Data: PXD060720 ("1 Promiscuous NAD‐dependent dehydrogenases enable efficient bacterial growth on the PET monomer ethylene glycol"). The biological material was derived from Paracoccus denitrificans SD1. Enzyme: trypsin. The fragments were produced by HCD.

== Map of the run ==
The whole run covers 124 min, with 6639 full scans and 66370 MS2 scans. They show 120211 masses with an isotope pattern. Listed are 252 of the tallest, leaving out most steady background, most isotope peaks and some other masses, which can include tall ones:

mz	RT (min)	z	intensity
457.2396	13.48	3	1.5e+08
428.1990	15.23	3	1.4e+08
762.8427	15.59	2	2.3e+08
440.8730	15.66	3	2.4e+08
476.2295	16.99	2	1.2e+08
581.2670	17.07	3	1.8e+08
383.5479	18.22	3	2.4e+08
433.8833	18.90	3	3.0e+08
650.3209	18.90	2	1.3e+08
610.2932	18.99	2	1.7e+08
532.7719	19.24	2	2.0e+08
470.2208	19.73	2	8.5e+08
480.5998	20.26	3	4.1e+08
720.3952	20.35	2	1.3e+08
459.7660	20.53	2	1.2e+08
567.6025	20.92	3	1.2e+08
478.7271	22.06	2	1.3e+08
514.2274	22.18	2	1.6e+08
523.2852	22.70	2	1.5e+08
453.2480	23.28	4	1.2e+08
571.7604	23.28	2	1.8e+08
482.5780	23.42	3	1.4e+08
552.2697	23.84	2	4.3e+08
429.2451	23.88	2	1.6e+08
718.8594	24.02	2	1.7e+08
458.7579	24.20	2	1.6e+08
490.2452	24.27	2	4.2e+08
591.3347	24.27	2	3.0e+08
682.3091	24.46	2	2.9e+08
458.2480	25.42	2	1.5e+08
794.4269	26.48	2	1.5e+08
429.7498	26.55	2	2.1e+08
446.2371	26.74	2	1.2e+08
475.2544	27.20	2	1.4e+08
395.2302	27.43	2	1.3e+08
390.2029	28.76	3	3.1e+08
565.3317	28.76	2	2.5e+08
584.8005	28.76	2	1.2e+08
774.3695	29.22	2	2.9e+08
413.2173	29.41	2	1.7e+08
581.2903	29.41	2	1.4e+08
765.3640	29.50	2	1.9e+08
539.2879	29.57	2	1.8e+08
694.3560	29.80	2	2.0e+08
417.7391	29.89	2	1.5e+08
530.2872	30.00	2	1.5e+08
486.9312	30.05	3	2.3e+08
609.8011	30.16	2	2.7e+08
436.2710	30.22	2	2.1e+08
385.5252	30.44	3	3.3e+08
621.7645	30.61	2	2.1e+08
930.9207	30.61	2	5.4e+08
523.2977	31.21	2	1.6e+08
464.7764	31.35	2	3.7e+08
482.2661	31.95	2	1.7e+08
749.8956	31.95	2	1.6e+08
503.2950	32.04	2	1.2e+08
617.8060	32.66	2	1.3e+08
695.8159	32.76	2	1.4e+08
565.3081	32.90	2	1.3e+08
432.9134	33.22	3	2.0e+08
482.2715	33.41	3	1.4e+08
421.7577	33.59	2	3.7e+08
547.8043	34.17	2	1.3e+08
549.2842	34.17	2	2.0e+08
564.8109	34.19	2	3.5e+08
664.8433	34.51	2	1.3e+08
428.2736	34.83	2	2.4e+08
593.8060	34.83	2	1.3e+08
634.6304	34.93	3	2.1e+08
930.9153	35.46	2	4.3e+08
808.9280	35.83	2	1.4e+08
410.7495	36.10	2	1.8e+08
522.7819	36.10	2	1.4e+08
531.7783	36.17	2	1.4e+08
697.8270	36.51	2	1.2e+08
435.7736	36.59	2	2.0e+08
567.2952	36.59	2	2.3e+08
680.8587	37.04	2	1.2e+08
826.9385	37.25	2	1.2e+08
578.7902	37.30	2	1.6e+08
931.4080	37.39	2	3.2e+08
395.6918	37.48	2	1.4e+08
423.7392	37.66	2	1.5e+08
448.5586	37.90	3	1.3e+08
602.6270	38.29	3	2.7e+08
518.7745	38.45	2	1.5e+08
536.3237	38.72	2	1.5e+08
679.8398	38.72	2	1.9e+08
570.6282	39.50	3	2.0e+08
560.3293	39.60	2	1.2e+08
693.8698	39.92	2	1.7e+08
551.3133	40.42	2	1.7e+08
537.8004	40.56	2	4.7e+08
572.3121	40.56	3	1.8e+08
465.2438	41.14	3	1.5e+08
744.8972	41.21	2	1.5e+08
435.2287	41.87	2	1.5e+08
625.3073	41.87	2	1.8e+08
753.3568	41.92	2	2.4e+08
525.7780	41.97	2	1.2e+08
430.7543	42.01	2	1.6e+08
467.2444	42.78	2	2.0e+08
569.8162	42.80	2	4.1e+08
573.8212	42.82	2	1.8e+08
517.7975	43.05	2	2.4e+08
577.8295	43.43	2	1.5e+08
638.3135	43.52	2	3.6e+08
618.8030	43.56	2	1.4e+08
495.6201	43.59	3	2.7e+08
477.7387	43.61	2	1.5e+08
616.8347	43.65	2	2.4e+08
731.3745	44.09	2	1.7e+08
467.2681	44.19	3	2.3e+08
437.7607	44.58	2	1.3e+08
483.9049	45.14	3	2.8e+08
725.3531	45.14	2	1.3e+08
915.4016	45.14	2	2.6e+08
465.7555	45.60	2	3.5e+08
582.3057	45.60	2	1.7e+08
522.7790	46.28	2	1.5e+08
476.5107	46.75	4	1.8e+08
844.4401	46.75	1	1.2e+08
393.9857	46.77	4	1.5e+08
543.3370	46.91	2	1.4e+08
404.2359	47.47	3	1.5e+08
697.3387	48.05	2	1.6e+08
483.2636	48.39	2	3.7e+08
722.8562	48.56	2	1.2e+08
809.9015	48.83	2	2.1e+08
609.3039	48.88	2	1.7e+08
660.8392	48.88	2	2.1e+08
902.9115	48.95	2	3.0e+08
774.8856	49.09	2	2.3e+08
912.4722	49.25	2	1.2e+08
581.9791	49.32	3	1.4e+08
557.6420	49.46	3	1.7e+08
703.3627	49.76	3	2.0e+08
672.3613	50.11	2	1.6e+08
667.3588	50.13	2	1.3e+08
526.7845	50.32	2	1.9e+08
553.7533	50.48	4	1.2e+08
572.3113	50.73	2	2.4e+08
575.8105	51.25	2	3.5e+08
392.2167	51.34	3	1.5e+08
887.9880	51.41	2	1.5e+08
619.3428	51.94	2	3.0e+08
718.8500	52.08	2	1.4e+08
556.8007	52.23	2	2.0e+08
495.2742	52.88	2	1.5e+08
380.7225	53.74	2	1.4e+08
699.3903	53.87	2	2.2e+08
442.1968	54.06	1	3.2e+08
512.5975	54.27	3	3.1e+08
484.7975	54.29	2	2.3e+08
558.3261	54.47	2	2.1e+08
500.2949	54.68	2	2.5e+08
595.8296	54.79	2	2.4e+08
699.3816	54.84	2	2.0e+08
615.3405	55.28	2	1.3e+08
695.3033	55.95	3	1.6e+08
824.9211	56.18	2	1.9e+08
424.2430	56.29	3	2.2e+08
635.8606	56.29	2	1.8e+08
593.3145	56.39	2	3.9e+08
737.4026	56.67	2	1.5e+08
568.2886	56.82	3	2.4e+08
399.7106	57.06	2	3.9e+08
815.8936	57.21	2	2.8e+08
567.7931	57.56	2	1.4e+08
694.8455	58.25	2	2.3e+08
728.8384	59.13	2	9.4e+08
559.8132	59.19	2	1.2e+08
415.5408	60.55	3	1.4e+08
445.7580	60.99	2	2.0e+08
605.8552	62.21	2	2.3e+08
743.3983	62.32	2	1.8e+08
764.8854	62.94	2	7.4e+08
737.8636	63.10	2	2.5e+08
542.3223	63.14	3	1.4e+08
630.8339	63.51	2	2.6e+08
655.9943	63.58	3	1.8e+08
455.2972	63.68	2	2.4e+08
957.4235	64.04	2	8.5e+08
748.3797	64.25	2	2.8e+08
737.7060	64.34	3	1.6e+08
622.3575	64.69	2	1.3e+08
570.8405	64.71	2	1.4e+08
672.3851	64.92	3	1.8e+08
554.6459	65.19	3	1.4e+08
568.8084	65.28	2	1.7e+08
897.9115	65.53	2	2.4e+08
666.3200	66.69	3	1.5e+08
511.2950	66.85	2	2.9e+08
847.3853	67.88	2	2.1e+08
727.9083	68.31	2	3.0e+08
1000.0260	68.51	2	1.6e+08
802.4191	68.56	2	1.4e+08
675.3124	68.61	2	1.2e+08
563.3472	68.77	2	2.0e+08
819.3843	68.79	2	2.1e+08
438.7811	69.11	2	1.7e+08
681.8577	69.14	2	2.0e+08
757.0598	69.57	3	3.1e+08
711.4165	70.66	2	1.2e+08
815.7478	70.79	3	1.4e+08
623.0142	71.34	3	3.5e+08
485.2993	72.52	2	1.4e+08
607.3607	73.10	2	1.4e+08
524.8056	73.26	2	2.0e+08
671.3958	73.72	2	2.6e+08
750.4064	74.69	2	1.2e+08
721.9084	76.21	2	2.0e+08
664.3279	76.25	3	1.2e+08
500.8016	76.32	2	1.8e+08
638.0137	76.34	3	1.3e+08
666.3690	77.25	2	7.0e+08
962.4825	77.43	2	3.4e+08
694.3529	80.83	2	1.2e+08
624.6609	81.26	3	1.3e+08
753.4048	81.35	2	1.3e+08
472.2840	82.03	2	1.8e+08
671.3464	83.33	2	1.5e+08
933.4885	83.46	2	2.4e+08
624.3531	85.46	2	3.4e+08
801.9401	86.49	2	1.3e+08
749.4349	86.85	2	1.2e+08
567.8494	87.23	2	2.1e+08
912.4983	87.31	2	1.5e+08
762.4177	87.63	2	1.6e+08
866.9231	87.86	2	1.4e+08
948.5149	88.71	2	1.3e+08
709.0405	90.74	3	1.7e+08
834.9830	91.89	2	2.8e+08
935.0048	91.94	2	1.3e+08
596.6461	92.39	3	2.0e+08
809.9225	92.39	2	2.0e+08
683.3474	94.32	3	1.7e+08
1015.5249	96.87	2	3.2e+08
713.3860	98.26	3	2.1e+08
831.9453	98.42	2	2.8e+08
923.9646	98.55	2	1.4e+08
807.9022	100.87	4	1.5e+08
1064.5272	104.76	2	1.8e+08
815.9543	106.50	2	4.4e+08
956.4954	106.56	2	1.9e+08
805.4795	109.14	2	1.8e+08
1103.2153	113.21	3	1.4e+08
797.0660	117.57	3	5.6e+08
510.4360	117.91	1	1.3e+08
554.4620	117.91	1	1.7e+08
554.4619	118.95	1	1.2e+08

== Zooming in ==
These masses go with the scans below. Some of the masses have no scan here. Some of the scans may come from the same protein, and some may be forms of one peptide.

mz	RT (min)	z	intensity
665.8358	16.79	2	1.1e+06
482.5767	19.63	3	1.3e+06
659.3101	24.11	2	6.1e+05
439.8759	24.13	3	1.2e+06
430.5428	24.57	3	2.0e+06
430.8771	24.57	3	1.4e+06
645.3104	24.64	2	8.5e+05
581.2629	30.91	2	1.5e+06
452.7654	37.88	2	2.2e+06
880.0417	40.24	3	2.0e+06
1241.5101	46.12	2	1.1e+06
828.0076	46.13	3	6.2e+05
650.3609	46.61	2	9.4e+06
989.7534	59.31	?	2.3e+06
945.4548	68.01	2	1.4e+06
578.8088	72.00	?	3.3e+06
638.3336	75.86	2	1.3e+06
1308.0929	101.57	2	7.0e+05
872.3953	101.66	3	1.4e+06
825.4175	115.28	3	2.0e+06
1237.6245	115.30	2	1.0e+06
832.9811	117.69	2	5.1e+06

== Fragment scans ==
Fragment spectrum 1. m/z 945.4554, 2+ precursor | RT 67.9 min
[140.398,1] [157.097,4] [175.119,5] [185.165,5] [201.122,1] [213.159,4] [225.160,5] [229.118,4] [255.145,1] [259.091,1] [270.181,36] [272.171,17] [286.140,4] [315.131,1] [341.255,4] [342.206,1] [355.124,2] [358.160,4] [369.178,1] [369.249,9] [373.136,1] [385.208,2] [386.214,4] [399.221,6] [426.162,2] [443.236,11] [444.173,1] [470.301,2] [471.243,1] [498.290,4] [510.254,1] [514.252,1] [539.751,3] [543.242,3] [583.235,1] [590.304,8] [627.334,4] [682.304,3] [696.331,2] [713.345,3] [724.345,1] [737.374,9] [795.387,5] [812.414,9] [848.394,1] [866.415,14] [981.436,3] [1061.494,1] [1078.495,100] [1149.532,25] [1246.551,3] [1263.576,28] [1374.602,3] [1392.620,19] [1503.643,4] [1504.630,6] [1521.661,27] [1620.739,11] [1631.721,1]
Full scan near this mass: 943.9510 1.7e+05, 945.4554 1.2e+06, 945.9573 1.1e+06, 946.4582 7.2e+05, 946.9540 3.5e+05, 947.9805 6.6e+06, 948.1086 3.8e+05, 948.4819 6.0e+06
Proposed peptide: GVIVEENAPDEFFGNPR - 0.99
Protein: L-glutamate ABC transporter ATP-binding protein (Pden_5082, A1BC98)
Peak assignments:
* 175.119 = y1
* 272.171 = y2
* 386.214 = y3
* 443.236 = y4
* 590.304 = y5
* 737.374 = y6
* 866.415 = y7
* 981.436 = y8
* 1078.495 = y9
* 539.751 = y9²⁺
* 1149.532 = y10
* 1263.576 = y11
* 1392.620 = y12
* 1521.661 = y13
* 1620.739 = y14
* 157.097 = b2
* 270.181 = b3
* 369.249 = b4
* 498.290 = b5
* 627.334 = b6
* 812.414 = b8
* 255.145 = y2-NH3
* 1246.551 = y11-NH3
* 1374.602 = y12-H2O
* 1503.643 = y13-H2O
* 1504.630 = y13-NH3
* 724.345 = b7-NH3
* 795.387 = b8-NH3
* 341.255 = a4
* 470.301 = a5
* 185.165 = internal VI-CO
* 201.122 = internal VE-CO
* 213.159 = internal VI
* 229.118 = internal VE
* 259.091 = internal EE
* 315.131 = internal ENA
* 355.124 = internal EEN-H2O
* 358.160 = internal VEE
* 373.136 = internal EEN
* 444.173 = internal EENA
* 471.243 = internal IVEE

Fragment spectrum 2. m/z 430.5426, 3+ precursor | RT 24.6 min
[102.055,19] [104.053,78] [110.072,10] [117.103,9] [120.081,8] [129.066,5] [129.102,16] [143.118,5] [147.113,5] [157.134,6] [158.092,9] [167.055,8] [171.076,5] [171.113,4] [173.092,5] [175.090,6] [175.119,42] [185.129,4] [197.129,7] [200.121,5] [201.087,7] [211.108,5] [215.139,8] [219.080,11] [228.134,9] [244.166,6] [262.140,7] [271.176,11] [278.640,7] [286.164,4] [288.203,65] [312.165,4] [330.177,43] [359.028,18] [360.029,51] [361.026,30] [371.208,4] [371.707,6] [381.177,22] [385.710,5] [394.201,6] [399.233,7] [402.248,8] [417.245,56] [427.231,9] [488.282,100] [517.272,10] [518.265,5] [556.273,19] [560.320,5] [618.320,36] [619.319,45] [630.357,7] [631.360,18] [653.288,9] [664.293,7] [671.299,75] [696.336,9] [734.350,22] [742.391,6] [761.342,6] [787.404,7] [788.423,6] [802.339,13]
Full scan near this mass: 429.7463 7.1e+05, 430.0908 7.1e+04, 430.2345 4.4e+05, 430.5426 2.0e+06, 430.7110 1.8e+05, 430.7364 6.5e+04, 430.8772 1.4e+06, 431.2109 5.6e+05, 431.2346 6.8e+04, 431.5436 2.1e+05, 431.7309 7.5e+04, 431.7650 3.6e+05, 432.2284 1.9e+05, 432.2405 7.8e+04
Proposed peptide: KGSGPEDMAEIR - 0.99
Protein: Polyhydroxyalkonate synthesis repressor, PhaR (Pden_0960, A1B0M7)
Peak assignments:
* 175.119 = y1
* 288.203 = y2
* 417.245 = y3
* 488.282 = y4
* 619.319 = y5
* 734.350 = y6
* 330.177 = b4
* 427.231 = b5
* 556.273 = b6
* 278.640 = b6²⁺
* 671.299 = b7
* 802.339 = b8
* 158.092 = y1-NH3
* 271.176 = y2-NH3
* 399.233 = y3-H2O
* 200.121 = y3-H2O²⁺
* 312.165 = b4-H2O
* 653.288 = b7-H2O
* 173.092 = internal AE-CO
* 201.087 = internal AE
* 102.055 = immonium E
* 104.053 = immonium M

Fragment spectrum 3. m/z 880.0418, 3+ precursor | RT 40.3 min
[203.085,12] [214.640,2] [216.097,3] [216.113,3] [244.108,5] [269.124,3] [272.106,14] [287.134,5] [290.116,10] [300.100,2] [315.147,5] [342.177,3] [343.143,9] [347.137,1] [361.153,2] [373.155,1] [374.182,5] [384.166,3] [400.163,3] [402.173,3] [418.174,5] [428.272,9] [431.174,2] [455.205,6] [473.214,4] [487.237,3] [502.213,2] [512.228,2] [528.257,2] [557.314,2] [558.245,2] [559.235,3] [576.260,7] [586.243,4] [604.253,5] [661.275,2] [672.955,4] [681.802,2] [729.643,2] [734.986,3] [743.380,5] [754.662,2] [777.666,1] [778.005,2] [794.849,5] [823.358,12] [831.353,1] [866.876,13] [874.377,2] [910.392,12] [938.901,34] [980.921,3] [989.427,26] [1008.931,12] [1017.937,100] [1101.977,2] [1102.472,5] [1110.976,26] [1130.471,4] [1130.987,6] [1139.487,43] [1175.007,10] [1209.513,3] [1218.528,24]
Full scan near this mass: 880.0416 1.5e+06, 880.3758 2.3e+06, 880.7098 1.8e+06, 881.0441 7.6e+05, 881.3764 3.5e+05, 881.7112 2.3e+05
Proposed peptide: AMSAGWGTGSSGPEMEETEGEEPRR - 0.99
Protein: Polyhydroxyalkonate synthesis repressor, PhaR (Pden_0960, A1B0M7)
Peak assignments:
* 428.272 = y3
* 214.640 = y3²⁺
* 557.314 = y4
* 743.380 = y6
* 487.237 = y8²⁺
* 681.802 = y11²⁺
* 794.849 = y13²⁺
* 823.358 = y14²⁺
* 866.876 = y15²⁺
* 910.392 = y16²⁺
* 938.901 = y17²⁺
* 989.427 = y18²⁺
* 1017.937 = y19²⁺
* 1110.976 = y20²⁺
* 1139.487 = y21²⁺
* 1175.007 = y22²⁺
* 1218.528 = y23²⁺
* 203.085 = b2
* 290.116 = b3
* 361.153 = b4
* 418.174 = b5
* 604.253 = b6
* 661.275 = b7
* 980.921 = y18-NH3²⁺
* 1008.931 = y19-H2O²⁺
* 1101.977 = y20-H2O²⁺
* 1102.472 = y20-NH3²⁺
* 1209.513 = y23-H2O²⁺
* 272.106 = b3-H2O
* 343.143 = b4-H2O
* 400.163 = b5-H2O
* 586.243 = b6-H2O
* 576.260 = a6
* 216.097 = internal SAG
* 216.113 = internal GW-CO
* 244.108 = internal GW
* 315.147 = internal AGW
* 347.137 = internal MSAG

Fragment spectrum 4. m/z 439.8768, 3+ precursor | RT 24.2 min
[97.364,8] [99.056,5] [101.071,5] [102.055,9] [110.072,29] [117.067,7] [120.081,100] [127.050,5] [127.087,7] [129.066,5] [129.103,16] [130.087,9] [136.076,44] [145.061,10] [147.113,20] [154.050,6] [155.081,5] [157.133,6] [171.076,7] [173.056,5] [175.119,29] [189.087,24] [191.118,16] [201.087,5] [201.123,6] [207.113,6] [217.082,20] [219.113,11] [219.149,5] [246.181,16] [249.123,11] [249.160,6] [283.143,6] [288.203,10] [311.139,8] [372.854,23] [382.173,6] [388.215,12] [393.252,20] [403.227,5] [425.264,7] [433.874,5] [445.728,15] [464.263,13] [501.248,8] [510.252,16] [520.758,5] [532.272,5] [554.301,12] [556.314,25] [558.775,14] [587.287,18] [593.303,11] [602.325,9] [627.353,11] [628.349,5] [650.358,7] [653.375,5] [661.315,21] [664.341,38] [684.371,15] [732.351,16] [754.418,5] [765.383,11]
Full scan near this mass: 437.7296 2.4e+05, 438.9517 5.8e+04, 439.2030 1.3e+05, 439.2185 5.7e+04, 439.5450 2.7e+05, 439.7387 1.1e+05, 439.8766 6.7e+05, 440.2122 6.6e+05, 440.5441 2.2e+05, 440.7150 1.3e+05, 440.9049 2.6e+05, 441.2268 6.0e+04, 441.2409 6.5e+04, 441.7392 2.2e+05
Proposed peptide: GSGPEDMAEIRR - 0.95
Protein: Polyhydroxyalkonate synthesis repressor, PhaR (Pden_0960, A1B0M7)
Peak assignments:
* 175.119 = y1
* 388.215 = y6²⁺
* 445.728 = y7²⁺
* 510.252 = y8²⁺
* 558.775 = y9²⁺
* 372.854 = y9³⁺
* 587.287 = y10²⁺
* 145.061 = b2
* 556.314 = y4-NH3
* 627.353 = y5-NH3
* 501.248 = y8-H2O²⁺
* 127.050 = b2-H2O
* 117.067 = a2
* 433.874 = parent-H2O³⁺
* 102.055 = immonium E

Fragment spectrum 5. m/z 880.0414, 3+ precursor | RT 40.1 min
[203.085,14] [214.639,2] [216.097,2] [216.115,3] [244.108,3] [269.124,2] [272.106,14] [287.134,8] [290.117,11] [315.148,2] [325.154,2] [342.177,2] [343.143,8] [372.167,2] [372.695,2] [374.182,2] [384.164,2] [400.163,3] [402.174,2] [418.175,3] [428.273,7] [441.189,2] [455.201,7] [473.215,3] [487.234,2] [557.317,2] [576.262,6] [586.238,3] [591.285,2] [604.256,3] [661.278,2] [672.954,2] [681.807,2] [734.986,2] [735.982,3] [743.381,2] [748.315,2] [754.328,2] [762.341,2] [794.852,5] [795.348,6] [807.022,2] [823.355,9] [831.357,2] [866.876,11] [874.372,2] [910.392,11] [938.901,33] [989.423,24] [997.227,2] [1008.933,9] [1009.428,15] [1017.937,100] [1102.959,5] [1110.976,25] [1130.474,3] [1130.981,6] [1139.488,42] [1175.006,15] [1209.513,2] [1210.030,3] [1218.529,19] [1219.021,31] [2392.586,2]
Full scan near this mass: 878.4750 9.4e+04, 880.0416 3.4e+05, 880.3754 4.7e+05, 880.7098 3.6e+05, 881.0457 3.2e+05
The same precursor as scan 3 and at about the same time. Recurring here: scan 3's y16²⁺, y17²⁺, y18²⁺, y19²⁺, y20²⁺, y21²⁺, y22²⁺ and y23²⁺.
Proposed peptide: AMSAGWGTGSSGPEMEETEGEEPRR - 0.99
Protein: Polyhydroxyalkonate synthesis repressor, PhaR (Pden_0960, A1B0M7)
Peak assignments:
* 428.273 = y3
* 214.639 = y3²⁺
* 557.317 = y4
* 743.381 = y6
* 487.234 = y8²⁺
* 681.807 = y11²⁺
* 794.852 = y13²⁺
* 823.355 = y14²⁺
* 866.876 = y15²⁺
* 910.392 = y16²⁺
* 938.901 = y17²⁺
* 989.423 = y18²⁺
* 1017.937 = y19²⁺
* 1110.976 = y20²⁺
* 1139.488 = y21²⁺
* 1175.006 = y22²⁺
* 1218.529 = y23²⁺
* 203.085 = b2
* 290.117 = b3
* 418.175 = b5
* 604.256 = b6
* 661.278 = b7
* 1008.933 = y19-H2O²⁺
* 1009.428 = y19-NH3²⁺
* 1130.474 = y21-H2O²⁺
* 1130.981 = y21-NH3²⁺
* 1209.513 = y23-H2O²⁺
* 272.106 = b3-H2O
* 343.143 = b4-H2O
* 400.163 = b5-H2O
* 586.238 = b6-H2O
* 576.262 = a6
* 874.372 = parent-NH3³⁺
* 216.097 = internal SAG
* 216.115 = internal GW-CO
* 244.108 = internal GW
* 372.167 = internal AGWG
* 402.174 = internal SAGW
* 795.348 = y13²⁺ M+1
* 1219.021 = y23²⁺ M+1

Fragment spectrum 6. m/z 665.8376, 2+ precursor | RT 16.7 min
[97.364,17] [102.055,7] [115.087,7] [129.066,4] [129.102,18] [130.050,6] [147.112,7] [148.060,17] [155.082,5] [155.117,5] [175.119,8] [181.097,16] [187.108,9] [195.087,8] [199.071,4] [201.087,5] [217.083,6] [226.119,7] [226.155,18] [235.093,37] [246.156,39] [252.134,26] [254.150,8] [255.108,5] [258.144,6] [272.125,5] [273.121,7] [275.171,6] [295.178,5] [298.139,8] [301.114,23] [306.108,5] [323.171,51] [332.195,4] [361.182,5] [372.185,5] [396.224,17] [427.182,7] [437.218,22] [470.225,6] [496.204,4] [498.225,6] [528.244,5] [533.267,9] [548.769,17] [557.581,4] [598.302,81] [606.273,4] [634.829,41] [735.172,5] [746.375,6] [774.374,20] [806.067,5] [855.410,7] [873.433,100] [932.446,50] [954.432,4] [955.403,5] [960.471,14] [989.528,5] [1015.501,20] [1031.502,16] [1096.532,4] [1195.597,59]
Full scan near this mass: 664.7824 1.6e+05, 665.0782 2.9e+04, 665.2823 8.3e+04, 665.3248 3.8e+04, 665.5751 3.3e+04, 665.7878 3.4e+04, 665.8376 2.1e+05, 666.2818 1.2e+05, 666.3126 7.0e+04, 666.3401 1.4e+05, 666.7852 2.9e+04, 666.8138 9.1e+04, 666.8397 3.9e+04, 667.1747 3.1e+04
Proposed peptide: no confident match

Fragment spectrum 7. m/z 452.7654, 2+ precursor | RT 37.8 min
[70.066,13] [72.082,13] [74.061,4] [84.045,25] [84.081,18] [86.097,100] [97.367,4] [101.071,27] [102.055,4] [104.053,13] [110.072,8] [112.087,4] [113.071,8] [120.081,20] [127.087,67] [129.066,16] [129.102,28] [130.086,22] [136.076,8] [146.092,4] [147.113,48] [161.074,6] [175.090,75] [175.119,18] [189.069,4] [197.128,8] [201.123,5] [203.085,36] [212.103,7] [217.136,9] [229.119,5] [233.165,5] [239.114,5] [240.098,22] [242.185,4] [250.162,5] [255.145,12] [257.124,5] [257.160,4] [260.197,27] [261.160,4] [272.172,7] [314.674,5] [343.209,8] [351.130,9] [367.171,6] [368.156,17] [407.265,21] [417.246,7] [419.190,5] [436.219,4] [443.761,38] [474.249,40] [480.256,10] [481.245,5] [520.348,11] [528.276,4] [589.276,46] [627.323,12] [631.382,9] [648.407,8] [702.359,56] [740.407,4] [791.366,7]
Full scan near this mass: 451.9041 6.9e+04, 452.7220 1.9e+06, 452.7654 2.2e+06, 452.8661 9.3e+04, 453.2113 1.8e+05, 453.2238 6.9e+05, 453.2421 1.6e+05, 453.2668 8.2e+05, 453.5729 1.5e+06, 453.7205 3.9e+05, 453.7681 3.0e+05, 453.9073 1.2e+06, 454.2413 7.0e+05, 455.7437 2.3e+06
Proposed peptide: QQQLFLK - 0.99
Protein: Polyhydroxyalkonate synthesis repressor, PhaR (Pden_0960, A1B0M7)
Peak assignments:
* 147.113 = y1
* 260.197 = y2
* 407.265 = y3
* 520.348 = y4
* 648.407 = y5
* 257.124 = b2
* 129.102 = y1-H2O
* 130.086 = y1-NH3
* 242.185 = y2-H2O
* 631.382 = y5-NH3
* 239.114 = b2-H2O
* 240.098 = b2-NH3
* 367.171 = b3-H2O
* 368.156 = b3-NH3
* 480.256 = b4-H2O
* 481.245 = b4-NH3
* 627.323 = b5-H2O
* 740.407 = b6-H2O
* 101.071 = a1
* 443.761 = parent-H2O²⁺
* 84.045 = immonium Q-NH3
* 84.081 = immonium K-NH3
* 86.097 = immonium L/I
* 120.081 = immonium F

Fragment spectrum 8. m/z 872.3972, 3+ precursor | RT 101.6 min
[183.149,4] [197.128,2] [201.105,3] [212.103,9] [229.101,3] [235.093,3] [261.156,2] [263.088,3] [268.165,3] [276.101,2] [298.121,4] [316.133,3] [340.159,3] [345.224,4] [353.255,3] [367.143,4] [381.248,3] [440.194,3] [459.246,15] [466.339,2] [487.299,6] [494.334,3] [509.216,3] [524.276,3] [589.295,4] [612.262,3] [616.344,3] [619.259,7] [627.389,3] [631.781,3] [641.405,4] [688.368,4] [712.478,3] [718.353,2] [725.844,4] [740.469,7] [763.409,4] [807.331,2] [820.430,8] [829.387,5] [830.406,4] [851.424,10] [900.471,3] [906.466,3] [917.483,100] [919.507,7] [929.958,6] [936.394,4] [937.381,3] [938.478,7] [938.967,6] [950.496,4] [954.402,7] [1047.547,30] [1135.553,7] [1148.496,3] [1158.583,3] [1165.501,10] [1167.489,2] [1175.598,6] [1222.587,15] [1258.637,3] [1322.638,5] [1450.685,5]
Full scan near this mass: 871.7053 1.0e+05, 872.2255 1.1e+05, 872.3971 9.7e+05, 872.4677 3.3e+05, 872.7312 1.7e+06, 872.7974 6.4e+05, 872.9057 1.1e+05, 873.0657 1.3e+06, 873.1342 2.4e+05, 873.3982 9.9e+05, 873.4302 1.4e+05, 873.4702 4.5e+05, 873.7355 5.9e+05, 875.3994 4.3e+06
Proposed peptide: MMENLSTFPNPMSSMPGFEALQR - 0.99
Protein: Polyhydroxyalkonate synthesis repressor, PhaR (Pden_0960, A1B0M7)
Peak assignments:
* 487.299 = y4
* 616.344 = y5
* 763.409 = y6
* 820.430 = y7
* 917.483 = y8
* 459.246 = y8²⁺
* 1135.553 = y10
* 1222.587 = y11
* 1450.685 = y13
* 725.844 = y13²⁺
* 263.088 = b2
* 619.259 = b5
* 807.331 = b7
* 954.402 = b8
* 1165.501 = b10
* 936.394 = b8-H2O
* 937.381 = b8-NH3
* 235.093 = a2
* 201.105 = internal PM-CO
* 212.103 = internal PN
* 229.101 = internal PM
* 298.121 = internal PMS-H2O
* 316.133 = internal PMS
* 440.194 = internal PNPM
Probable co-eluting peptide: LGPILFVPGANTLM[+15.9949]QPVYVEDVAR (3+), giving b3 268.165, y3 345.224, b4 381.248, b5 494.334, y5 589.295, b6 641.405, b7 740.469, y7 851.424, y8 950.496, y9 1047.547, y10 1175.598, y11 1322.638

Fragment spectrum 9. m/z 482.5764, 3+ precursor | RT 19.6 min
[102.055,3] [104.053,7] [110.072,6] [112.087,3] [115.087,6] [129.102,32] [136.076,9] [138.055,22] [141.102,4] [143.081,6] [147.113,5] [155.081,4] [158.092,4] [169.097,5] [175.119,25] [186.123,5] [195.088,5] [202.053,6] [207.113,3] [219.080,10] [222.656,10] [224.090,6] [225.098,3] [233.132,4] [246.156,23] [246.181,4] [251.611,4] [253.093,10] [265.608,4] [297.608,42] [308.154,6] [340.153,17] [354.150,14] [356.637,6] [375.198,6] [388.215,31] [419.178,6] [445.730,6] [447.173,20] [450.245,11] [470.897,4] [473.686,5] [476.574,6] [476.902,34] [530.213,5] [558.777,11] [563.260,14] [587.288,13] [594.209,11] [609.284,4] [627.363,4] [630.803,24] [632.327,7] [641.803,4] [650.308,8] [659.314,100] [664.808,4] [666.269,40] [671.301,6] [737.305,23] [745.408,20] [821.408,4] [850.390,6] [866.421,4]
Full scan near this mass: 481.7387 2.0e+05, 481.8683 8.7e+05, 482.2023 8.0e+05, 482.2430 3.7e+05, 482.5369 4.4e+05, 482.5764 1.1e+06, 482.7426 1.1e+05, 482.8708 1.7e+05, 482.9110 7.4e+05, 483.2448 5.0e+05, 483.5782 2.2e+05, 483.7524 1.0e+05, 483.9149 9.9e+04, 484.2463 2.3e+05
Compared with scan 4, this peptide measures about 128.10 Da heavier. Shared peaks include that scan's y1, y6²⁺, y7²⁺, y9²⁺ and y10²⁺.
Proposed peptide: KGSGPEDMAEIRR - 0.99
Protein: Polyhydroxyalkonate synthesis repressor, PhaR (Pden_0960, A1B0M7)
Peak assignments:
* 175.119 = y1
* 222.656 = y3²⁺
* 388.215 = y6²⁺
* 445.730 = y7²⁺
* 558.777 = y9²⁺
* 587.288 = y10²⁺
* 630.803 = y11²⁺
* 659.314 = y12²⁺
* 186.123 = b2
* 671.301 = b7
* 158.092 = y1-NH3
* 627.363 = y5-NH3
* 650.308 = y12-H2O²⁺
* 169.097 = b2-NH3
* 476.574 = parent-H2O³⁺
* 476.902 = parent-NH3³⁺
* 102.055 = immonium E
* 104.053 = immonium M
* 112.087 = immonium R-NH3

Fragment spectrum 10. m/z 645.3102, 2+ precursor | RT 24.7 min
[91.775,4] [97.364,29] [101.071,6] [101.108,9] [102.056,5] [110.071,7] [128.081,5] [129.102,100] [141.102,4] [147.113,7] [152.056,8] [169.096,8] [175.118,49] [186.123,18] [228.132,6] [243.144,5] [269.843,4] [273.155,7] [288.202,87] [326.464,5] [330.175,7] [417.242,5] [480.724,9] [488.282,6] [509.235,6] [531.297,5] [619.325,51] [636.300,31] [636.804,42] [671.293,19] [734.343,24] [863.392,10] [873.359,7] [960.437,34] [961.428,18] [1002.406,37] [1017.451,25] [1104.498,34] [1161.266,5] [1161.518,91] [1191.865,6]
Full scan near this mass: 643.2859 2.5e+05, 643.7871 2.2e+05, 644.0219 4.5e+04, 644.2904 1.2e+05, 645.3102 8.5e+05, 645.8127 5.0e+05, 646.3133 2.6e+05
Same neutral mass as scan 2, in a different charge state and at about the same time. Shared peaks include scan 2's b4, b7, y1, y2, y3, y4, y5 and y6.
Proposed peptide: KGSGPEDMAEIR - 0.99
Protein: Polyhydroxyalkonate synthesis repressor, PhaR (Pden_0960, A1B0M7)
Peak assignments:
* 175.118 = y1
* 288.202 = y2
* 417.242 = y3
* 488.282 = y4
* 619.325 = y5
* 734.343 = y6
* 863.392 = y7
* 960.437 = y8
* 480.724 = y8²⁺
* 1017.451 = y9
* 509.235 = y9²⁺
* 1104.498 = y10
* 1161.518 = y11
* 186.123 = b2
* 273.155 = b3
* 330.175 = b4
* 671.293 = b7
* 1002.406 = b10
* 169.096 = b2-NH3
* 101.108 = a1
* 636.300 = parent-H2O²⁺
* 636.804 = parent-NH3²⁺
* 102.056 = immonium E

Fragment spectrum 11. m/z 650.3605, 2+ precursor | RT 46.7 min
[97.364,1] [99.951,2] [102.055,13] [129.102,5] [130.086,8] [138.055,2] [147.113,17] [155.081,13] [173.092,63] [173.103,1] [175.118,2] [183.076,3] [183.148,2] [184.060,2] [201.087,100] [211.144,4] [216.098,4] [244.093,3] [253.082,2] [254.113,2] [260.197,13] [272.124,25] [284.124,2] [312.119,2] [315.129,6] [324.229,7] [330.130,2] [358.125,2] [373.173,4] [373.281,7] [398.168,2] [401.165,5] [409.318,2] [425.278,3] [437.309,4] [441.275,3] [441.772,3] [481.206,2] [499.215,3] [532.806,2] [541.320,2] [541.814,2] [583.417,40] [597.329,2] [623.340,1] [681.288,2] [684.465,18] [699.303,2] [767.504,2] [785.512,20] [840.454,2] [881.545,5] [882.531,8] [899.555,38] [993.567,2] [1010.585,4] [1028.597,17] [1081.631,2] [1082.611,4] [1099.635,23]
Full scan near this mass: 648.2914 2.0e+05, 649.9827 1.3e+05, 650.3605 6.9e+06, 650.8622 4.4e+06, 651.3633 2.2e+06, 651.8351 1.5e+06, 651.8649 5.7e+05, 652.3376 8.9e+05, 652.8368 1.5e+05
Proposed peptide: AEAENTTPLLIK - 0.99
Protein: Polyhydroxyalkonate synthesis repressor, PhaR (Pden_0960, A1B0M7)
Peak assignments:
* 147.113 = y1
* 260.197 = y2
* 373.281 = y3
* 583.417 = y5
* 684.465 = y6
* 785.512 = y7
* 899.555 = y8
* 1028.597 = y9
* 1099.635 = y10
* 201.087 = b2
* 272.124 = b3
* 401.165 = b4
* 129.102 = y1-H2O
* 130.086 = y1-NH3
* 767.504 = y7-H2O
* 881.545 = y8-H2O
* 882.531 = y8-NH3
* 441.275 = y8-H2O²⁺
* 441.772 = y8-NH3²⁺
* 1010.585 = y9-H2O
* 1081.631 = y10-H2O
* 1082.611 = y10-NH3
* 541.320 = y10-H2O²⁺
* 183.076 = b2-H2O
* 254.113 = b3-H2O
* 173.092 = a2
* 373.173 = a4
* 183.148 = internal PL-CO
* 211.144 = internal PL
* 216.098 = internal NT
* 244.093 = internal EN
* 312.119 = internal EAE-H2O
* 315.129 = internal AEN
* 324.229 = internal PLL
* 330.130 = internal EAE
* 425.278 = internal TPLL
* 437.309 = internal PLLI
* 102.055 = immonium E

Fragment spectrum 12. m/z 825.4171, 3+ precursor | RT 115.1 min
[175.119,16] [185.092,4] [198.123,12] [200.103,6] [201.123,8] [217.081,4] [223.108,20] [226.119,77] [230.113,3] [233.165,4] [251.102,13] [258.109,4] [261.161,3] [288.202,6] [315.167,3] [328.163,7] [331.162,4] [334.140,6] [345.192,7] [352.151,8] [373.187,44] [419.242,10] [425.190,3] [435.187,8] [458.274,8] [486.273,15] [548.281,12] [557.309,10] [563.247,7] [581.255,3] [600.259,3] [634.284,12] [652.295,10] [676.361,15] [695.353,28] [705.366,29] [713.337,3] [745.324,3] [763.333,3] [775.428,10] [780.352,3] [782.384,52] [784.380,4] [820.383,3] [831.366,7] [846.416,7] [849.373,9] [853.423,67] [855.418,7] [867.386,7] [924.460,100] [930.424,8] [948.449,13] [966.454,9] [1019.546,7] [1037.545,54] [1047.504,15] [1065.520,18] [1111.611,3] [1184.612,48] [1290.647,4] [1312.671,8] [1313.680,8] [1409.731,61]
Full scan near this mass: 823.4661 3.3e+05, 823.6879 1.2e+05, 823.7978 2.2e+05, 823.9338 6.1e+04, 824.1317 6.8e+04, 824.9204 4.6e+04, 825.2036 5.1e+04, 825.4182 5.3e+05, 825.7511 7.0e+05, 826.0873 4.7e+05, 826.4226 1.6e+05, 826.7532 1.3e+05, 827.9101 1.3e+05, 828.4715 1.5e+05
Proposed peptide: SYTTQAQSVVPQFLAASFEMLR - 0.99
Protein: Polyhydroxyalkonate synthesis repressor, PhaR (Pden_0960, A1B0M7)
Peak assignments:
* 175.119 = y1
* 288.202 = y2
* 419.242 = y3
* 548.281 = y4
* 695.353 = y5
* 782.384 = y6
* 853.423 = y7
* 924.460 = y8
* 1037.545 = y9
* 1184.612 = y10
* 1312.671 = y11
* 1409.731 = y12
* 705.366 = y12²⁺
* 251.102 = b2
* 352.151 = b3
* 581.255 = b5
* 652.295 = b6
* 780.352 = b7
* 867.386 = b8
* 966.454 = b9
* 1065.520 = b10
* 334.140 = b3-H2O
* 435.187 = b4-H2O
* 563.247 = b5-H2O
* 634.284 = b6-H2O
* 763.333 = b7-NH3
* 849.373 = b8-H2O
* 948.449 = b9-H2O
* 1047.504 = b10-H2O
* 223.108 = a2
* 198.123 = internal PQ-CO
* 200.103 = internal QA
* 226.119 = internal PQ
* 230.113 = internal TQ
* 233.165 = internal FL-CO
* 261.161 = internal FL
* 315.167 = internal QSV
* 328.163 = internal QAQ
* 331.162 = internal TTQ
* 373.187 = internal PQF
* 486.273 = internal PQFL
* 557.309 = internal PQFLA
* 1313.680 = y11 M+1

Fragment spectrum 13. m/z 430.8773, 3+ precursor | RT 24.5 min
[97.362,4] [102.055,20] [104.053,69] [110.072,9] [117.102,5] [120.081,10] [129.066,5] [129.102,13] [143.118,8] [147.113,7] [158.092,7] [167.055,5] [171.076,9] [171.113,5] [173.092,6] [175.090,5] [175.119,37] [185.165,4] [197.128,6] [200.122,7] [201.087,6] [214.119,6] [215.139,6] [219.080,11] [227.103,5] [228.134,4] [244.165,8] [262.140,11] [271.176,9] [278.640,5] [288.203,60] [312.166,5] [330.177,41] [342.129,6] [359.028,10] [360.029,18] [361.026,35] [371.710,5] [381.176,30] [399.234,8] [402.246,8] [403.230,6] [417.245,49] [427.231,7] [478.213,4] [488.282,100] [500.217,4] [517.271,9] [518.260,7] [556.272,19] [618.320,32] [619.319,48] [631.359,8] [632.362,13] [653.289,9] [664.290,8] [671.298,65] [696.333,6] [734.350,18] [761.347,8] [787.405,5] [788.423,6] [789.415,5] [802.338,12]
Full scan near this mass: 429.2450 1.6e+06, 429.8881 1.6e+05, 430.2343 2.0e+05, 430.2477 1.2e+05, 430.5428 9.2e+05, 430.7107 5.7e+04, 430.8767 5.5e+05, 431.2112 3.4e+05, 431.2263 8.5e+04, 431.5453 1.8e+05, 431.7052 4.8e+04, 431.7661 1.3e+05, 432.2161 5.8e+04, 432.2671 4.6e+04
Proposed peptide: KGSGPEDMAEIR selected as M+1 - 0.99
Protein: Polyhydroxyalkonate synthesis repressor, PhaR (Pden_0960, A1B0M7)
Peak assignments:
* 175.119 = y1
* 288.203 = y2
* 417.245 = y3
* 488.282 = y4
* 619.319 = y5
* 734.350 = y6
* 330.177 = b4
* 427.231 = b5
* 214.119 = b5²⁺
* 556.272 = b6
* 278.640 = b6²⁺
* 671.298 = b7
* 802.338 = b8
* 158.092 = y1-NH3
* 271.176 = y2-NH3
* 399.234 = y3-H2O
* 200.122 = y3-H2O²⁺
* 312.166 = b4-H2O
* 653.289 = b7-H2O
* 173.092 = internal AE-CO
* 201.087 = internal AE
* 227.103 = internal PE
* 342.129 = internal PED
* 102.055 = immonium E
* 104.053 = immonium M

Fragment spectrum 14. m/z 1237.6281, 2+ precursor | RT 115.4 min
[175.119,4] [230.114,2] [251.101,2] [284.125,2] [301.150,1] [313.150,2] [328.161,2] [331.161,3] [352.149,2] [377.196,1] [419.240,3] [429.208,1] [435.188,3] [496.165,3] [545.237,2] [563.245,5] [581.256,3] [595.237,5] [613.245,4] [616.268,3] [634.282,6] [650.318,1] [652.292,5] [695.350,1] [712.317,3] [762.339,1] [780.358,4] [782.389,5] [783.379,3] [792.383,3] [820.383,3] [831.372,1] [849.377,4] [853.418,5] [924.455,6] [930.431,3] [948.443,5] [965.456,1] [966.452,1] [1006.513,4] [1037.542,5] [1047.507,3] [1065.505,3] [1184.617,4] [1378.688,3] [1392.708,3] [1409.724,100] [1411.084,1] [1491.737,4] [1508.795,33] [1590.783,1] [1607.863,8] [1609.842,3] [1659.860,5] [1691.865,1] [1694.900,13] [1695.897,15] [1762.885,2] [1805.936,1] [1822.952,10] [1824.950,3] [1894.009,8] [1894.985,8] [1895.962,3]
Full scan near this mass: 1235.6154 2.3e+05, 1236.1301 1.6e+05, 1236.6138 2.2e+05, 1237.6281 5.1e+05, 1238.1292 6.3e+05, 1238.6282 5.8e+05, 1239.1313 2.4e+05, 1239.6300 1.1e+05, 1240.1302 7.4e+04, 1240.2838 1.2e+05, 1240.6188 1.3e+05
Same neutral mass as scan 12, in a different charge state and at about the same time. The peaks in common include scan 12's y3, y5, y6, y7, y8, y9, y10 and y12.
Proposed peptide: SYTTQAQSVVPQFLAASFEMLR - 0.99
Protein: Polyhydroxyalkonate synthesis repressor, PhaR (Pden_0960, A1B0M7)
Peak assignments:
* 175.119 = y1
* 419.240 = y3
* 695.350 = y5
* 782.389 = y6
* 853.418 = y7
* 924.455 = y8
* 1037.542 = y9
* 1184.617 = y10
* 1409.724 = y12
* 1508.795 = y13
* 1607.863 = y14
* 1694.900 = y15
* 1822.952 = y16
* 1894.009 = y17
* 251.101 = b2
* 352.149 = b3
* 581.256 = b5
* 652.292 = b6
* 780.358 = b7
* 966.452 = b9
* 1065.505 = b10
* 1392.708 = y12-NH3
* 1491.737 = y13-NH3
* 1805.936 = y16-NH3
* 435.188 = b4-H2O
* 563.245 = b5-H2O
* 634.282 = b6-H2O
* 762.339 = b7-H2O
* 849.377 = b8-H2O
* 948.443 = b9-H2O
* 1047.507 = b10-H2O
* 1762.885 = b17-NH3
* 230.114 = internal TQ
* 301.150 = internal TQA
* 313.150 = internal TTQ-H2O
* 328.161 = internal QAQ
* 331.161 = internal TTQ
* 429.208 = internal TQAQ
* 1695.897 = y15 M+1

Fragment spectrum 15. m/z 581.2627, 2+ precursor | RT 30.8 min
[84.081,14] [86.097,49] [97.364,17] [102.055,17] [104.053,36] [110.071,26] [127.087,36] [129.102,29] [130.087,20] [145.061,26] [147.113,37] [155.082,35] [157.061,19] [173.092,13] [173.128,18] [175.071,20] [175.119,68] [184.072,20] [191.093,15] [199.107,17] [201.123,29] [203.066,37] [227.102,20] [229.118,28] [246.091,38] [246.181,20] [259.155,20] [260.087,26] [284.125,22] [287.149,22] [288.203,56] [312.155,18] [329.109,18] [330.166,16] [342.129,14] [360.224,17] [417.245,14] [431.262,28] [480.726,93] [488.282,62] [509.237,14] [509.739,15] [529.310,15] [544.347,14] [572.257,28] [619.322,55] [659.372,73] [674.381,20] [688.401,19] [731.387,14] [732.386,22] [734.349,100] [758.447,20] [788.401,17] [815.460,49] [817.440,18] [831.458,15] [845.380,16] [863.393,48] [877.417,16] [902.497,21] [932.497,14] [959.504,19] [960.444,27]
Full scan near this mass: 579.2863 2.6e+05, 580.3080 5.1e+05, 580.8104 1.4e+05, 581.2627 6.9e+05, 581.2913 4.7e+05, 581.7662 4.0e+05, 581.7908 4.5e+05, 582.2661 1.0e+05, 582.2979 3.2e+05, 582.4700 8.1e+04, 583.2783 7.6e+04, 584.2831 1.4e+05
Against scan 10, this peptide measures about 128.10 Da lighter. Shared peaks include scan 10's y3, y4, y5, y6, y7, y8, y8²⁺ and y9²⁺. Shifted by that mass: scan 10's b3 to 145.061 (b2 here).
Proposed peptide: GSGPEDMAEIR - 0.99
Protein: Polyhydroxyalkonate synthesis repressor, PhaR (Pden_0960, A1B0M7)
Peak assignments:
* 175.119 = y1
* 288.203 = y2
* 417.245 = y3
* 488.282 = y4
* 619.322 = y5
* 734.349 = y6
* 863.393 = y7
* 960.444 = y8
* 480.726 = y8²⁺
* 509.237 = y9²⁺
* 145.061 = b2
* 845.380 = y7-H2O
* 184.072 = b3-H2O
* 572.257 = parent-H2O²⁺
* 284.125 = internal GPE
* 342.129 = internal PED
* 86.097 = immonium L/I
* 102.055 = immonium E
* 104.053 = immonium M
* 509.739 = y9²⁺ M+1
Probable co-eluting peptide: SDGSGVDLANVK (2+), giving y1 147.113, b2 203.066, y2 246.181, b3 260.087, y3 360.224, y4 431.262, y5 544.347, y6 659.372, y8 815.460, y9 902.497

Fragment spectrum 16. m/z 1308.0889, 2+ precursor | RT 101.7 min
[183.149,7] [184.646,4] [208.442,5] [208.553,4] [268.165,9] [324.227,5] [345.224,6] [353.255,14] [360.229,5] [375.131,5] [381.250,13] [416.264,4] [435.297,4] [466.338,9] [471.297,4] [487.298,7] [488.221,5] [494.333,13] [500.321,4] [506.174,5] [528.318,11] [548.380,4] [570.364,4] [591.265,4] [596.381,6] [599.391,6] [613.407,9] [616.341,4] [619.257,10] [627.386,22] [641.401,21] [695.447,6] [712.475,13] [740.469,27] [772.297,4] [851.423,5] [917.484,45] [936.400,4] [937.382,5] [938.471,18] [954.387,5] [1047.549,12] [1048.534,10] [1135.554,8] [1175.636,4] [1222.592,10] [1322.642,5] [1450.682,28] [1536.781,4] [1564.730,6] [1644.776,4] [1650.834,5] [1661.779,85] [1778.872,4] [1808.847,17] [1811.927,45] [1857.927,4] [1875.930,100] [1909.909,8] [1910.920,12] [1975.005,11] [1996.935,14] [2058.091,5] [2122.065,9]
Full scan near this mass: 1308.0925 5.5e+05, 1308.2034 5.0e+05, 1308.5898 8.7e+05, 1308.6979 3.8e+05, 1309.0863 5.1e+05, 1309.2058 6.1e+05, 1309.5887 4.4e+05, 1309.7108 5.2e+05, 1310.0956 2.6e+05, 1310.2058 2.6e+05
The same neutral mass as scan 8, in a different charge state and at about the same time. The peaks in common include that scan's b5, y4, y5, y8, y10, y11 and y13.
Proposed peptide: MMENLSTFPNPMSSMPGFEALQR - 0.99
Protein: Polyhydroxyalkonate synthesis repressor, PhaR (Pden_0960, A1B0M7)
Peak assignments:
* 416.264 = y3
* 487.298 = y4
* 616.341 = y5
* 917.484 = y8
* 1048.534 = y9
* 1135.554 = y10
* 1222.592 = y11
* 1450.682 = y13
* 1564.730 = y14
* 1661.779 = y15
* 1808.847 = y16
* 1909.909 = y17
* 1996.935 = y18
* 506.174 = b4
* 619.257 = b5
* 1644.776 = y15-NH3
* 936.400 = b8-H2O
* 937.382 = b8-NH3
* 591.265 = a5
* 375.131 = internal MEN
* 488.221 = internal MENL
* 1910.920 = y17 M+1
Probable co-eluting peptide: LGPILFVPGANTLM[+15.9949]QPVYVEDVAR (2+), giving b3 268.165, y3 345.224, b4 381.250, b5 494.333, b6 641.401, b7 740.469, y7 851.423, y9 1047.549, y11 1322.642, y13 1536.781, y16 1778.872, y17 1875.930, y18 1975.005, y19 2122.065

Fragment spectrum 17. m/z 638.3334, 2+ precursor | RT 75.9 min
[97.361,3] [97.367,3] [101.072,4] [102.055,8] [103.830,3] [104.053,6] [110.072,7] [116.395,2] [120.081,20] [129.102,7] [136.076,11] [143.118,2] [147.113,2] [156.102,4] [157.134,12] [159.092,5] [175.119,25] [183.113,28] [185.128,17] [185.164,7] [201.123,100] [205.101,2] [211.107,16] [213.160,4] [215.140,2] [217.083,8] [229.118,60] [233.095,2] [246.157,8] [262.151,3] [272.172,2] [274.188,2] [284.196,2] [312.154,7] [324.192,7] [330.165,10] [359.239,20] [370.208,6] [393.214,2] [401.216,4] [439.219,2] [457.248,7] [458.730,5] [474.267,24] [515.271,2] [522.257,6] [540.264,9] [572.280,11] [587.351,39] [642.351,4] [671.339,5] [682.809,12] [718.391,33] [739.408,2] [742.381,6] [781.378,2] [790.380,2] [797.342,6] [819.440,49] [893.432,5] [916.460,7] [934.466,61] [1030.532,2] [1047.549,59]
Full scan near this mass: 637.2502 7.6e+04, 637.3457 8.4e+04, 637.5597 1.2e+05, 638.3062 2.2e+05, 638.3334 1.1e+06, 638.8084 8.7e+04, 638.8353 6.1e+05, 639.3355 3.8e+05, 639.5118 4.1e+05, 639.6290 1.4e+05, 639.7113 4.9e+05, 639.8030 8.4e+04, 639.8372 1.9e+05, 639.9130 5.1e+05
Proposed peptide: EVLDTMIDLAR - 0.99
Protein: L-glutamate ABC transporter ATP-binding protein (Pden_5082, A1BC98)
Peak assignments:
* 175.119 = y1
* 246.157 = y2
* 359.239 = y3
* 474.267 = y4
* 587.351 = y5
* 718.391 = y6
* 819.440 = y7
* 934.466 = y8
* 1047.549 = y9
* 229.118 = b2
* 401.216 = y7-H2O²⁺
* 916.460 = y8-H2O
* 458.730 = y8-H2O²⁺
* 515.271 = y9-H2O²⁺
* 211.107 = b2-H2O
* 324.192 = b3-H2O
* 439.219 = b4-H2O
* 540.264 = b5-H2O
* 102.055 = a1
* 201.123 = a2
* 157.134 = internal LA-CO
* 185.128 = internal LA
* 185.164 = internal VL-CO
* 205.101 = internal TM-CO
* 213.160 = internal VL
* 217.083 = internal DT
* 233.095 = internal TM
* 312.154 = internal LDT-H2O
* 330.165 = internal LDT
* 104.053 = immonium M

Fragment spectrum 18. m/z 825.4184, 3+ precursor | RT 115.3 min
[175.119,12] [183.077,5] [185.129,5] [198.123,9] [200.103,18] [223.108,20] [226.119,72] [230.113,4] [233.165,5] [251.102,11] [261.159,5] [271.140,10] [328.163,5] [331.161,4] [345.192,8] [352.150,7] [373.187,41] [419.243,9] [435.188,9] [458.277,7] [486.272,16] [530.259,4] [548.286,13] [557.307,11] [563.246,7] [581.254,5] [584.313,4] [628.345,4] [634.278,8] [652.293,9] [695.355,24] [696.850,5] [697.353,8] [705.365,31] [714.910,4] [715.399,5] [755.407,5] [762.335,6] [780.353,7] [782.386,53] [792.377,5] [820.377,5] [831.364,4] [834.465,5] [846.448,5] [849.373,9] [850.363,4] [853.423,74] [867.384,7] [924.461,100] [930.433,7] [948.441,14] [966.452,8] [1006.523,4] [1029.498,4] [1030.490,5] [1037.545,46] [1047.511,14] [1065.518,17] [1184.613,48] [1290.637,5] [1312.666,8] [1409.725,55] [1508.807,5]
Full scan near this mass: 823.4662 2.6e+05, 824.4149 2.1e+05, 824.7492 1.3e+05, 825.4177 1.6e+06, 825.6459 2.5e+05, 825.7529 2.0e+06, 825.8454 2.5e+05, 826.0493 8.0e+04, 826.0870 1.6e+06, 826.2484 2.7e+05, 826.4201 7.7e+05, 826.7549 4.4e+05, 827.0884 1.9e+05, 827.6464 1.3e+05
The same precursor as scan 12 and at about the same time. Shared peaks include scan 12's y6, y7, y8, y9, y10, y11, y12 and y12²⁺.
Proposed peptide: SYTTQAQSVVPQFLAASFEMLR - 0.99
Protein: Polyhydroxyalkonate synthesis repressor, PhaR (Pden_0960, A1B0M7)
Peak assignments:
* 175.119 = y1
* 419.243 = y3
* 548.286 = y4
* 695.355 = y5
* 782.386 = y6
* 853.423 = y7
* 924.461 = y8
* 1037.545 = y9
* 1184.613 = y10
* 1312.666 = y11
* 1409.725 = y12
* 705.365 = y12²⁺
* 251.102 = b2
* 352.150 = b3
* 581.254 = b5
* 652.293 = b6
* 780.353 = b7
* 867.384 = b8
* 966.452 = b9
* 1065.518 = b10
* 1290.637 = b12
* 696.850 = y12-NH3²⁺
* 435.188 = b4-H2O
* 563.246 = b5-H2O
* 634.278 = b6-H2O
* 762.335 = b7-H2O
* 849.373 = b8-H2O
* 850.363 = b8-NH3
* 948.441 = b9-H2O
* 1047.511 = b10-H2O
* 223.108 = a2
* 185.129 = internal LA
* 198.123 = internal PQ-CO
* 200.103 = internal QA
* 226.119 = internal PQ
* 230.113 = internal TQ
* 233.165 = internal FL-CO
* 261.159 = internal FL
* 328.163 = internal QAQ
* 331.161 = internal TTQ
* 373.187 = internal PQF
* 486.272 = internal PQFL
* 557.307 = internal PQFLA
* 628.345 = internal PQFLAA
* 697.353 = y12-NH3²⁺ M+1

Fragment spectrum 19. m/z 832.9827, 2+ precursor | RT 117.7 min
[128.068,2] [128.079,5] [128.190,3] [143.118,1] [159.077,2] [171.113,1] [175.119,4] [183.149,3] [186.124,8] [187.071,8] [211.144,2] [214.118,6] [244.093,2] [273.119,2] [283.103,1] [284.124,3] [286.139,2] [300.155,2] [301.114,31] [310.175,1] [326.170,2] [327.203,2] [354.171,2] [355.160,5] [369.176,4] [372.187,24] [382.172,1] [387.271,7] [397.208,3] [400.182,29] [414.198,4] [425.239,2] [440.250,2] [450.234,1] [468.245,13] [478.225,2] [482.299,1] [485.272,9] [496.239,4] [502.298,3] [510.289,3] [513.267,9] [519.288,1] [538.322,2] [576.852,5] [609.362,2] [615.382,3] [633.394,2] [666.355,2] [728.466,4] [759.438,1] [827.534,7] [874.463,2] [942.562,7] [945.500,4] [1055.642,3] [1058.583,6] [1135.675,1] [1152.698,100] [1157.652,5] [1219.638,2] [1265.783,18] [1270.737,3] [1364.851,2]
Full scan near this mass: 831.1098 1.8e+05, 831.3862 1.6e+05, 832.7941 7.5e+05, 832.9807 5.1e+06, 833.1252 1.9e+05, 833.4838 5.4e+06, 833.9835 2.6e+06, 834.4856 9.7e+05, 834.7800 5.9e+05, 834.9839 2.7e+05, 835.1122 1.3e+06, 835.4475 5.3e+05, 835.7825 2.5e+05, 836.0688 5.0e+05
Proposed peptide: GENVLPIDVLIDLVR - 0.99
Protein: Polyhydroxyalkonate synthesis repressor, PhaR (Pden_0960, A1B0M7)
Peak assignments:
* 175.119 = y1
* 387.271 = y3
* 502.298 = y4
* 615.382 = y5
* 728.466 = y6
* 827.534 = y7
* 942.562 = y8
* 1055.642 = y9
* 1152.698 = y10
* 576.852 = y10²⁺
* 1265.783 = y11
* 633.394 = y11²⁺
* 1364.851 = y12
* 187.071 = b2
* 301.114 = b3
* 400.182 = b4
* 513.267 = b5
* 485.272 = y4-NH3
* 1135.675 = y10-NH3
* 283.103 = b3-H2O
* 382.172 = b4-H2O
* 496.239 = b5-NH3
* 159.077 = a2
* 273.119 = a3
* 372.187 = a4
* 183.149 = internal LP-CO
* 186.124 = internal NV-CO
* 211.144 = internal LP
* 214.118 = internal NV
* 244.093 = internal EN
* 326.170 = internal PID
* 327.203 = internal NVL
* 425.239 = internal PIDV
* 538.322 = internal PIDVL

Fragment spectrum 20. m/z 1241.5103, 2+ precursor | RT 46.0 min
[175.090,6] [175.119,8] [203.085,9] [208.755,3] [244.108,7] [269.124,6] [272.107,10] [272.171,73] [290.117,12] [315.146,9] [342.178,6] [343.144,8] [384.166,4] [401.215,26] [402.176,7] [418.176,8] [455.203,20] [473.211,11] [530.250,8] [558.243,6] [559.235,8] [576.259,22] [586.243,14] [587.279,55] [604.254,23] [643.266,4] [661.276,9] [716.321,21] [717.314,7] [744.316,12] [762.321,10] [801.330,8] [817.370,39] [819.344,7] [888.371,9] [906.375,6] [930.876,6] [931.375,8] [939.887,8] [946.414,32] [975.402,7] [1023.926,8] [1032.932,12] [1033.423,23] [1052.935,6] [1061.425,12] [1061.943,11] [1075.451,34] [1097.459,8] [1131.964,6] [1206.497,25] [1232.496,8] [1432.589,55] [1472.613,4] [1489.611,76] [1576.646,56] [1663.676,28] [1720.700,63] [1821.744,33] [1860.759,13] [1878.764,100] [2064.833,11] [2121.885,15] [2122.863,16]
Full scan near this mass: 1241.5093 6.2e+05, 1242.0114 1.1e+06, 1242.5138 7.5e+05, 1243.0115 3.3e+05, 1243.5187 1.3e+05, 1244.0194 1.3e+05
Relative to scan 5, the neutral mass is about 156.10 Da lighter. Recurring here: that scan's b2, b3, b5, b6 and b7. Shifted by that mass, divided by the ion's charge: scan 5's y3 to 272.171 (y2 here), y4 to 401.215 (y3 here), y6 to 587.279 (y5 here), y19²⁺ to 939.887 (y18²⁺ here), y20²⁺ to 1032.932 (y19²⁺ here).
Proposed peptide: AMSAGWGTGSSGPEMEETEGEEPR - 0.99
Protein: Polyhydroxyalkonate synthesis repressor, PhaR (Pden_0960, A1B0M7)
Peak assignments:
* 175.119 = y1
* 272.171 = y2
* 401.215 = y3
* 530.250 = y4
* 587.279 = y5
* 716.321 = y6
* 817.370 = y7
* 946.414 = y8
* 1075.451 = y9
* 1206.497 = y10
* 1432.589 = y12
* 1489.611 = y13
* 1576.646 = y14
* 1663.676 = y15
* 1720.700 = y16
* 1821.744 = y17
* 1878.764 = y18
* 939.887 = y18²⁺
* 2064.833 = y19
* 1032.932 = y19²⁺
* 2121.885 = y20
* 1061.425 = y20²⁺
* 203.085 = b2
* 290.117 = b3
* 418.176 = b5
* 604.254 = b6
* 661.276 = b7
* 762.321 = b8
* 819.344 = b9
* 906.375 = b10
* 1860.759 = y18-H2O
* 930.876 = y18-H2O²⁺
* 931.375 = y18-NH3²⁺
* 1023.926 = y19-H2O²⁺
* 1052.935 = y20-NH3²⁺
* 1131.964 = y22-NH3²⁺
* 272.107 = b3-H2O
* 343.144 = b4-H2O
* 586.243 = b6-H2O
* 643.266 = b7-H2O
* 744.316 = b8-H2O
* 801.330 = b9-H2O
* 888.371 = b10-H2O
* 975.402 = b11-H2O
* 175.090 = a2
* 576.259 = a6
* 1232.496 = parent-H2O²⁺
* 244.108 = internal GW
* 315.146 = internal AGW
* 402.176 = internal SAGW

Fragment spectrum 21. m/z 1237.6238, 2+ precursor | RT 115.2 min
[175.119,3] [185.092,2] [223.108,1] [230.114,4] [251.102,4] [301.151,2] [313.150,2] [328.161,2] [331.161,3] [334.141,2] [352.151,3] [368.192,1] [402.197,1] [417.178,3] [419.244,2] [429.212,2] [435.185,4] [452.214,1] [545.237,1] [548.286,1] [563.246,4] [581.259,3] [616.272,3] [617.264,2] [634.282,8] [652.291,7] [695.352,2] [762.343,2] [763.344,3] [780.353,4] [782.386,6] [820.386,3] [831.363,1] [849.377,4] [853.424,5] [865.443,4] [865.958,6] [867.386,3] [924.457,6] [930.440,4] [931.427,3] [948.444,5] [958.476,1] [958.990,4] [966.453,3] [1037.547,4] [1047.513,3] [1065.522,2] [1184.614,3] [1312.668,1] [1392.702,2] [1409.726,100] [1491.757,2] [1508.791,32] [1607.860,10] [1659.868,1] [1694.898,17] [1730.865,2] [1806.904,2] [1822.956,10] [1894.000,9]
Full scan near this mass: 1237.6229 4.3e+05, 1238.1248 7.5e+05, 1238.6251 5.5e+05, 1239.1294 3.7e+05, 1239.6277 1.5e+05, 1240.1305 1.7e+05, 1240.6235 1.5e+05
The same neutral mass as scan 18, at another charge and at about the same time. The peaks in common include scan 18's y5, y6, y7, y8, y9, y10, y11 and y12.
Proposed peptide: SYTTQAQSVVPQFLAASFEMLR - 0.99
Protein: Polyhydroxyalkonate synthesis repressor, PhaR (Pden_0960, A1B0M7)
Peak assignments:
* 175.119 = y1
* 419.244 = y3
* 548.286 = y4
* 695.352 = y5
* 782.386 = y6
* 853.424 = y7
* 924.457 = y8
* 1037.547 = y9
* 1184.614 = y10
* 1312.668 = y11
* 1409.726 = y12
* 1508.791 = y13
* 1607.860 = y14
* 1694.898 = y15
* 1822.956 = y16
* 1894.000 = y17
* 251.102 = b2
* 352.151 = b3
* 581.259 = b5
* 652.291 = b6
* 780.353 = b7
* 867.386 = b8
* 966.453 = b9
* 1065.522 = b10
* 1392.702 = y12-NH3
* 1491.757 = y13-NH3
* 334.141 = b3-H2O
* 435.185 = b4-H2O
* 563.246 = b5-H2O
* 634.282 = b6-H2O
* 762.343 = b7-H2O
* 849.377 = b8-H2O
* 948.444 = b9-H2O
* 1047.513 = b10-H2O
* 223.108 = a2
* 230.114 = internal TQ
* 301.151 = internal TQA
* 313.150 = internal TTQ-H2O
* 328.161 = internal QAQ
* 331.161 = internal TTQ
* 402.197 = internal TTQA
* 429.212 = internal TQAQ

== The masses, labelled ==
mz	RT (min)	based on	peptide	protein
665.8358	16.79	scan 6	unlabelled	-
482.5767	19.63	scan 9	KGSGPEDMAEIRR	Polyhydroxyalkonate synthesis repressor, PhaR (A1B0M7)
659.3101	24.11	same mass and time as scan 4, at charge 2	GSGPEDMAEIRR	Polyhydroxyalkonate synthesis repressor, PhaR (A1B0M7)
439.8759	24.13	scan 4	GSGPEDMAEIRR	Polyhydroxyalkonate synthesis repressor, PhaR (A1B0M7)
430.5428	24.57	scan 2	KGSGPEDMAEIR	Polyhydroxyalkonate synthesis repressor, PhaR (A1B0M7)
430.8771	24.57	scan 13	KGSGPEDMAEIR selected as M+1	Polyhydroxyalkonate synthesis repressor, PhaR (A1B0M7)
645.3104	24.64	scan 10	KGSGPEDMAEIR	Polyhydroxyalkonate synthesis repressor, PhaR (A1B0M7)
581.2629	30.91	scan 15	GSGPEDMAEIR	Polyhydroxyalkonate synthesis repressor, PhaR (A1B0M7)
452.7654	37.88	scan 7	QQQLFLK	Polyhydroxyalkonate synthesis repressor, PhaR (A1B0M7)
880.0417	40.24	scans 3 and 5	AMSAGWGTGSSGPEMEETEGEEPRR	Polyhydroxyalkonate synthesis repressor, PhaR (A1B0M7)
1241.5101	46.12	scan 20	AMSAGWGTGSSGPEMEETEGEEPR	Polyhydroxyalkonate synthesis repressor, PhaR (A1B0M7)
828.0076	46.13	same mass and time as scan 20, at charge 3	AMSAGWGTGSSGPEMEETEGEEPR	Polyhydroxyalkonate synthesis repressor, PhaR (A1B0M7)
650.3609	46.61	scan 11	AEAENTTPLLIK	Polyhydroxyalkonate synthesis repressor, PhaR (A1B0M7)
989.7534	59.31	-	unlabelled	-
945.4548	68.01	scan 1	GVIVEENAPDEFFGNPR	L-glutamate ABC transporter ATP-binding protein (A1BC98)
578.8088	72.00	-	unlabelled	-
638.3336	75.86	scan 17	EVLDTMIDLAR	L-glutamate ABC transporter ATP-binding protein (A1BC98)
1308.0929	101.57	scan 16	MMENLSTFPNPMSSMPGFEALQR	Polyhydroxyalkonate synthesis repressor, PhaR (A1B0M7)
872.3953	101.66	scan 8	MMENLSTFPNPMSSMPGFEALQR	Polyhydroxyalkonate synthesis repressor, PhaR (A1B0M7)
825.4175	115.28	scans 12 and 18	SYTTQAQSVVPQFLAASFEMLR	Polyhydroxyalkonate synthesis repressor, PhaR (A1B0M7)
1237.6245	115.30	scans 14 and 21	SYTTQAQSVVPQFLAASFEMLR	Polyhydroxyalkonate synthesis repressor, PhaR (A1B0M7)
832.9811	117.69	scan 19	GENVLPIDVLIDLVR	Polyhydroxyalkonate synthesis repressor, PhaR (A1B0M7)

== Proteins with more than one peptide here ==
- Scans 1 and 17: 2 peptides of L-glutamate ABC transporter ATP-binding protein (Pden_5082, A1BC98). These scans cover residues 178-188 and 216-232 of its 244 residues.
- Scans 2, 3, 4, 5, 7, 8, 9, 10, 11, 12, 13, 14, 15, 16, 18, 19, 20 and 21: 11 peptides of Polyhydroxyalkonate synthesis repressor, PhaR (Pden_0960, A1B0M7). These scans cover residues 2-13, 71-107, 113-167 and 171-183 of its 195 residues.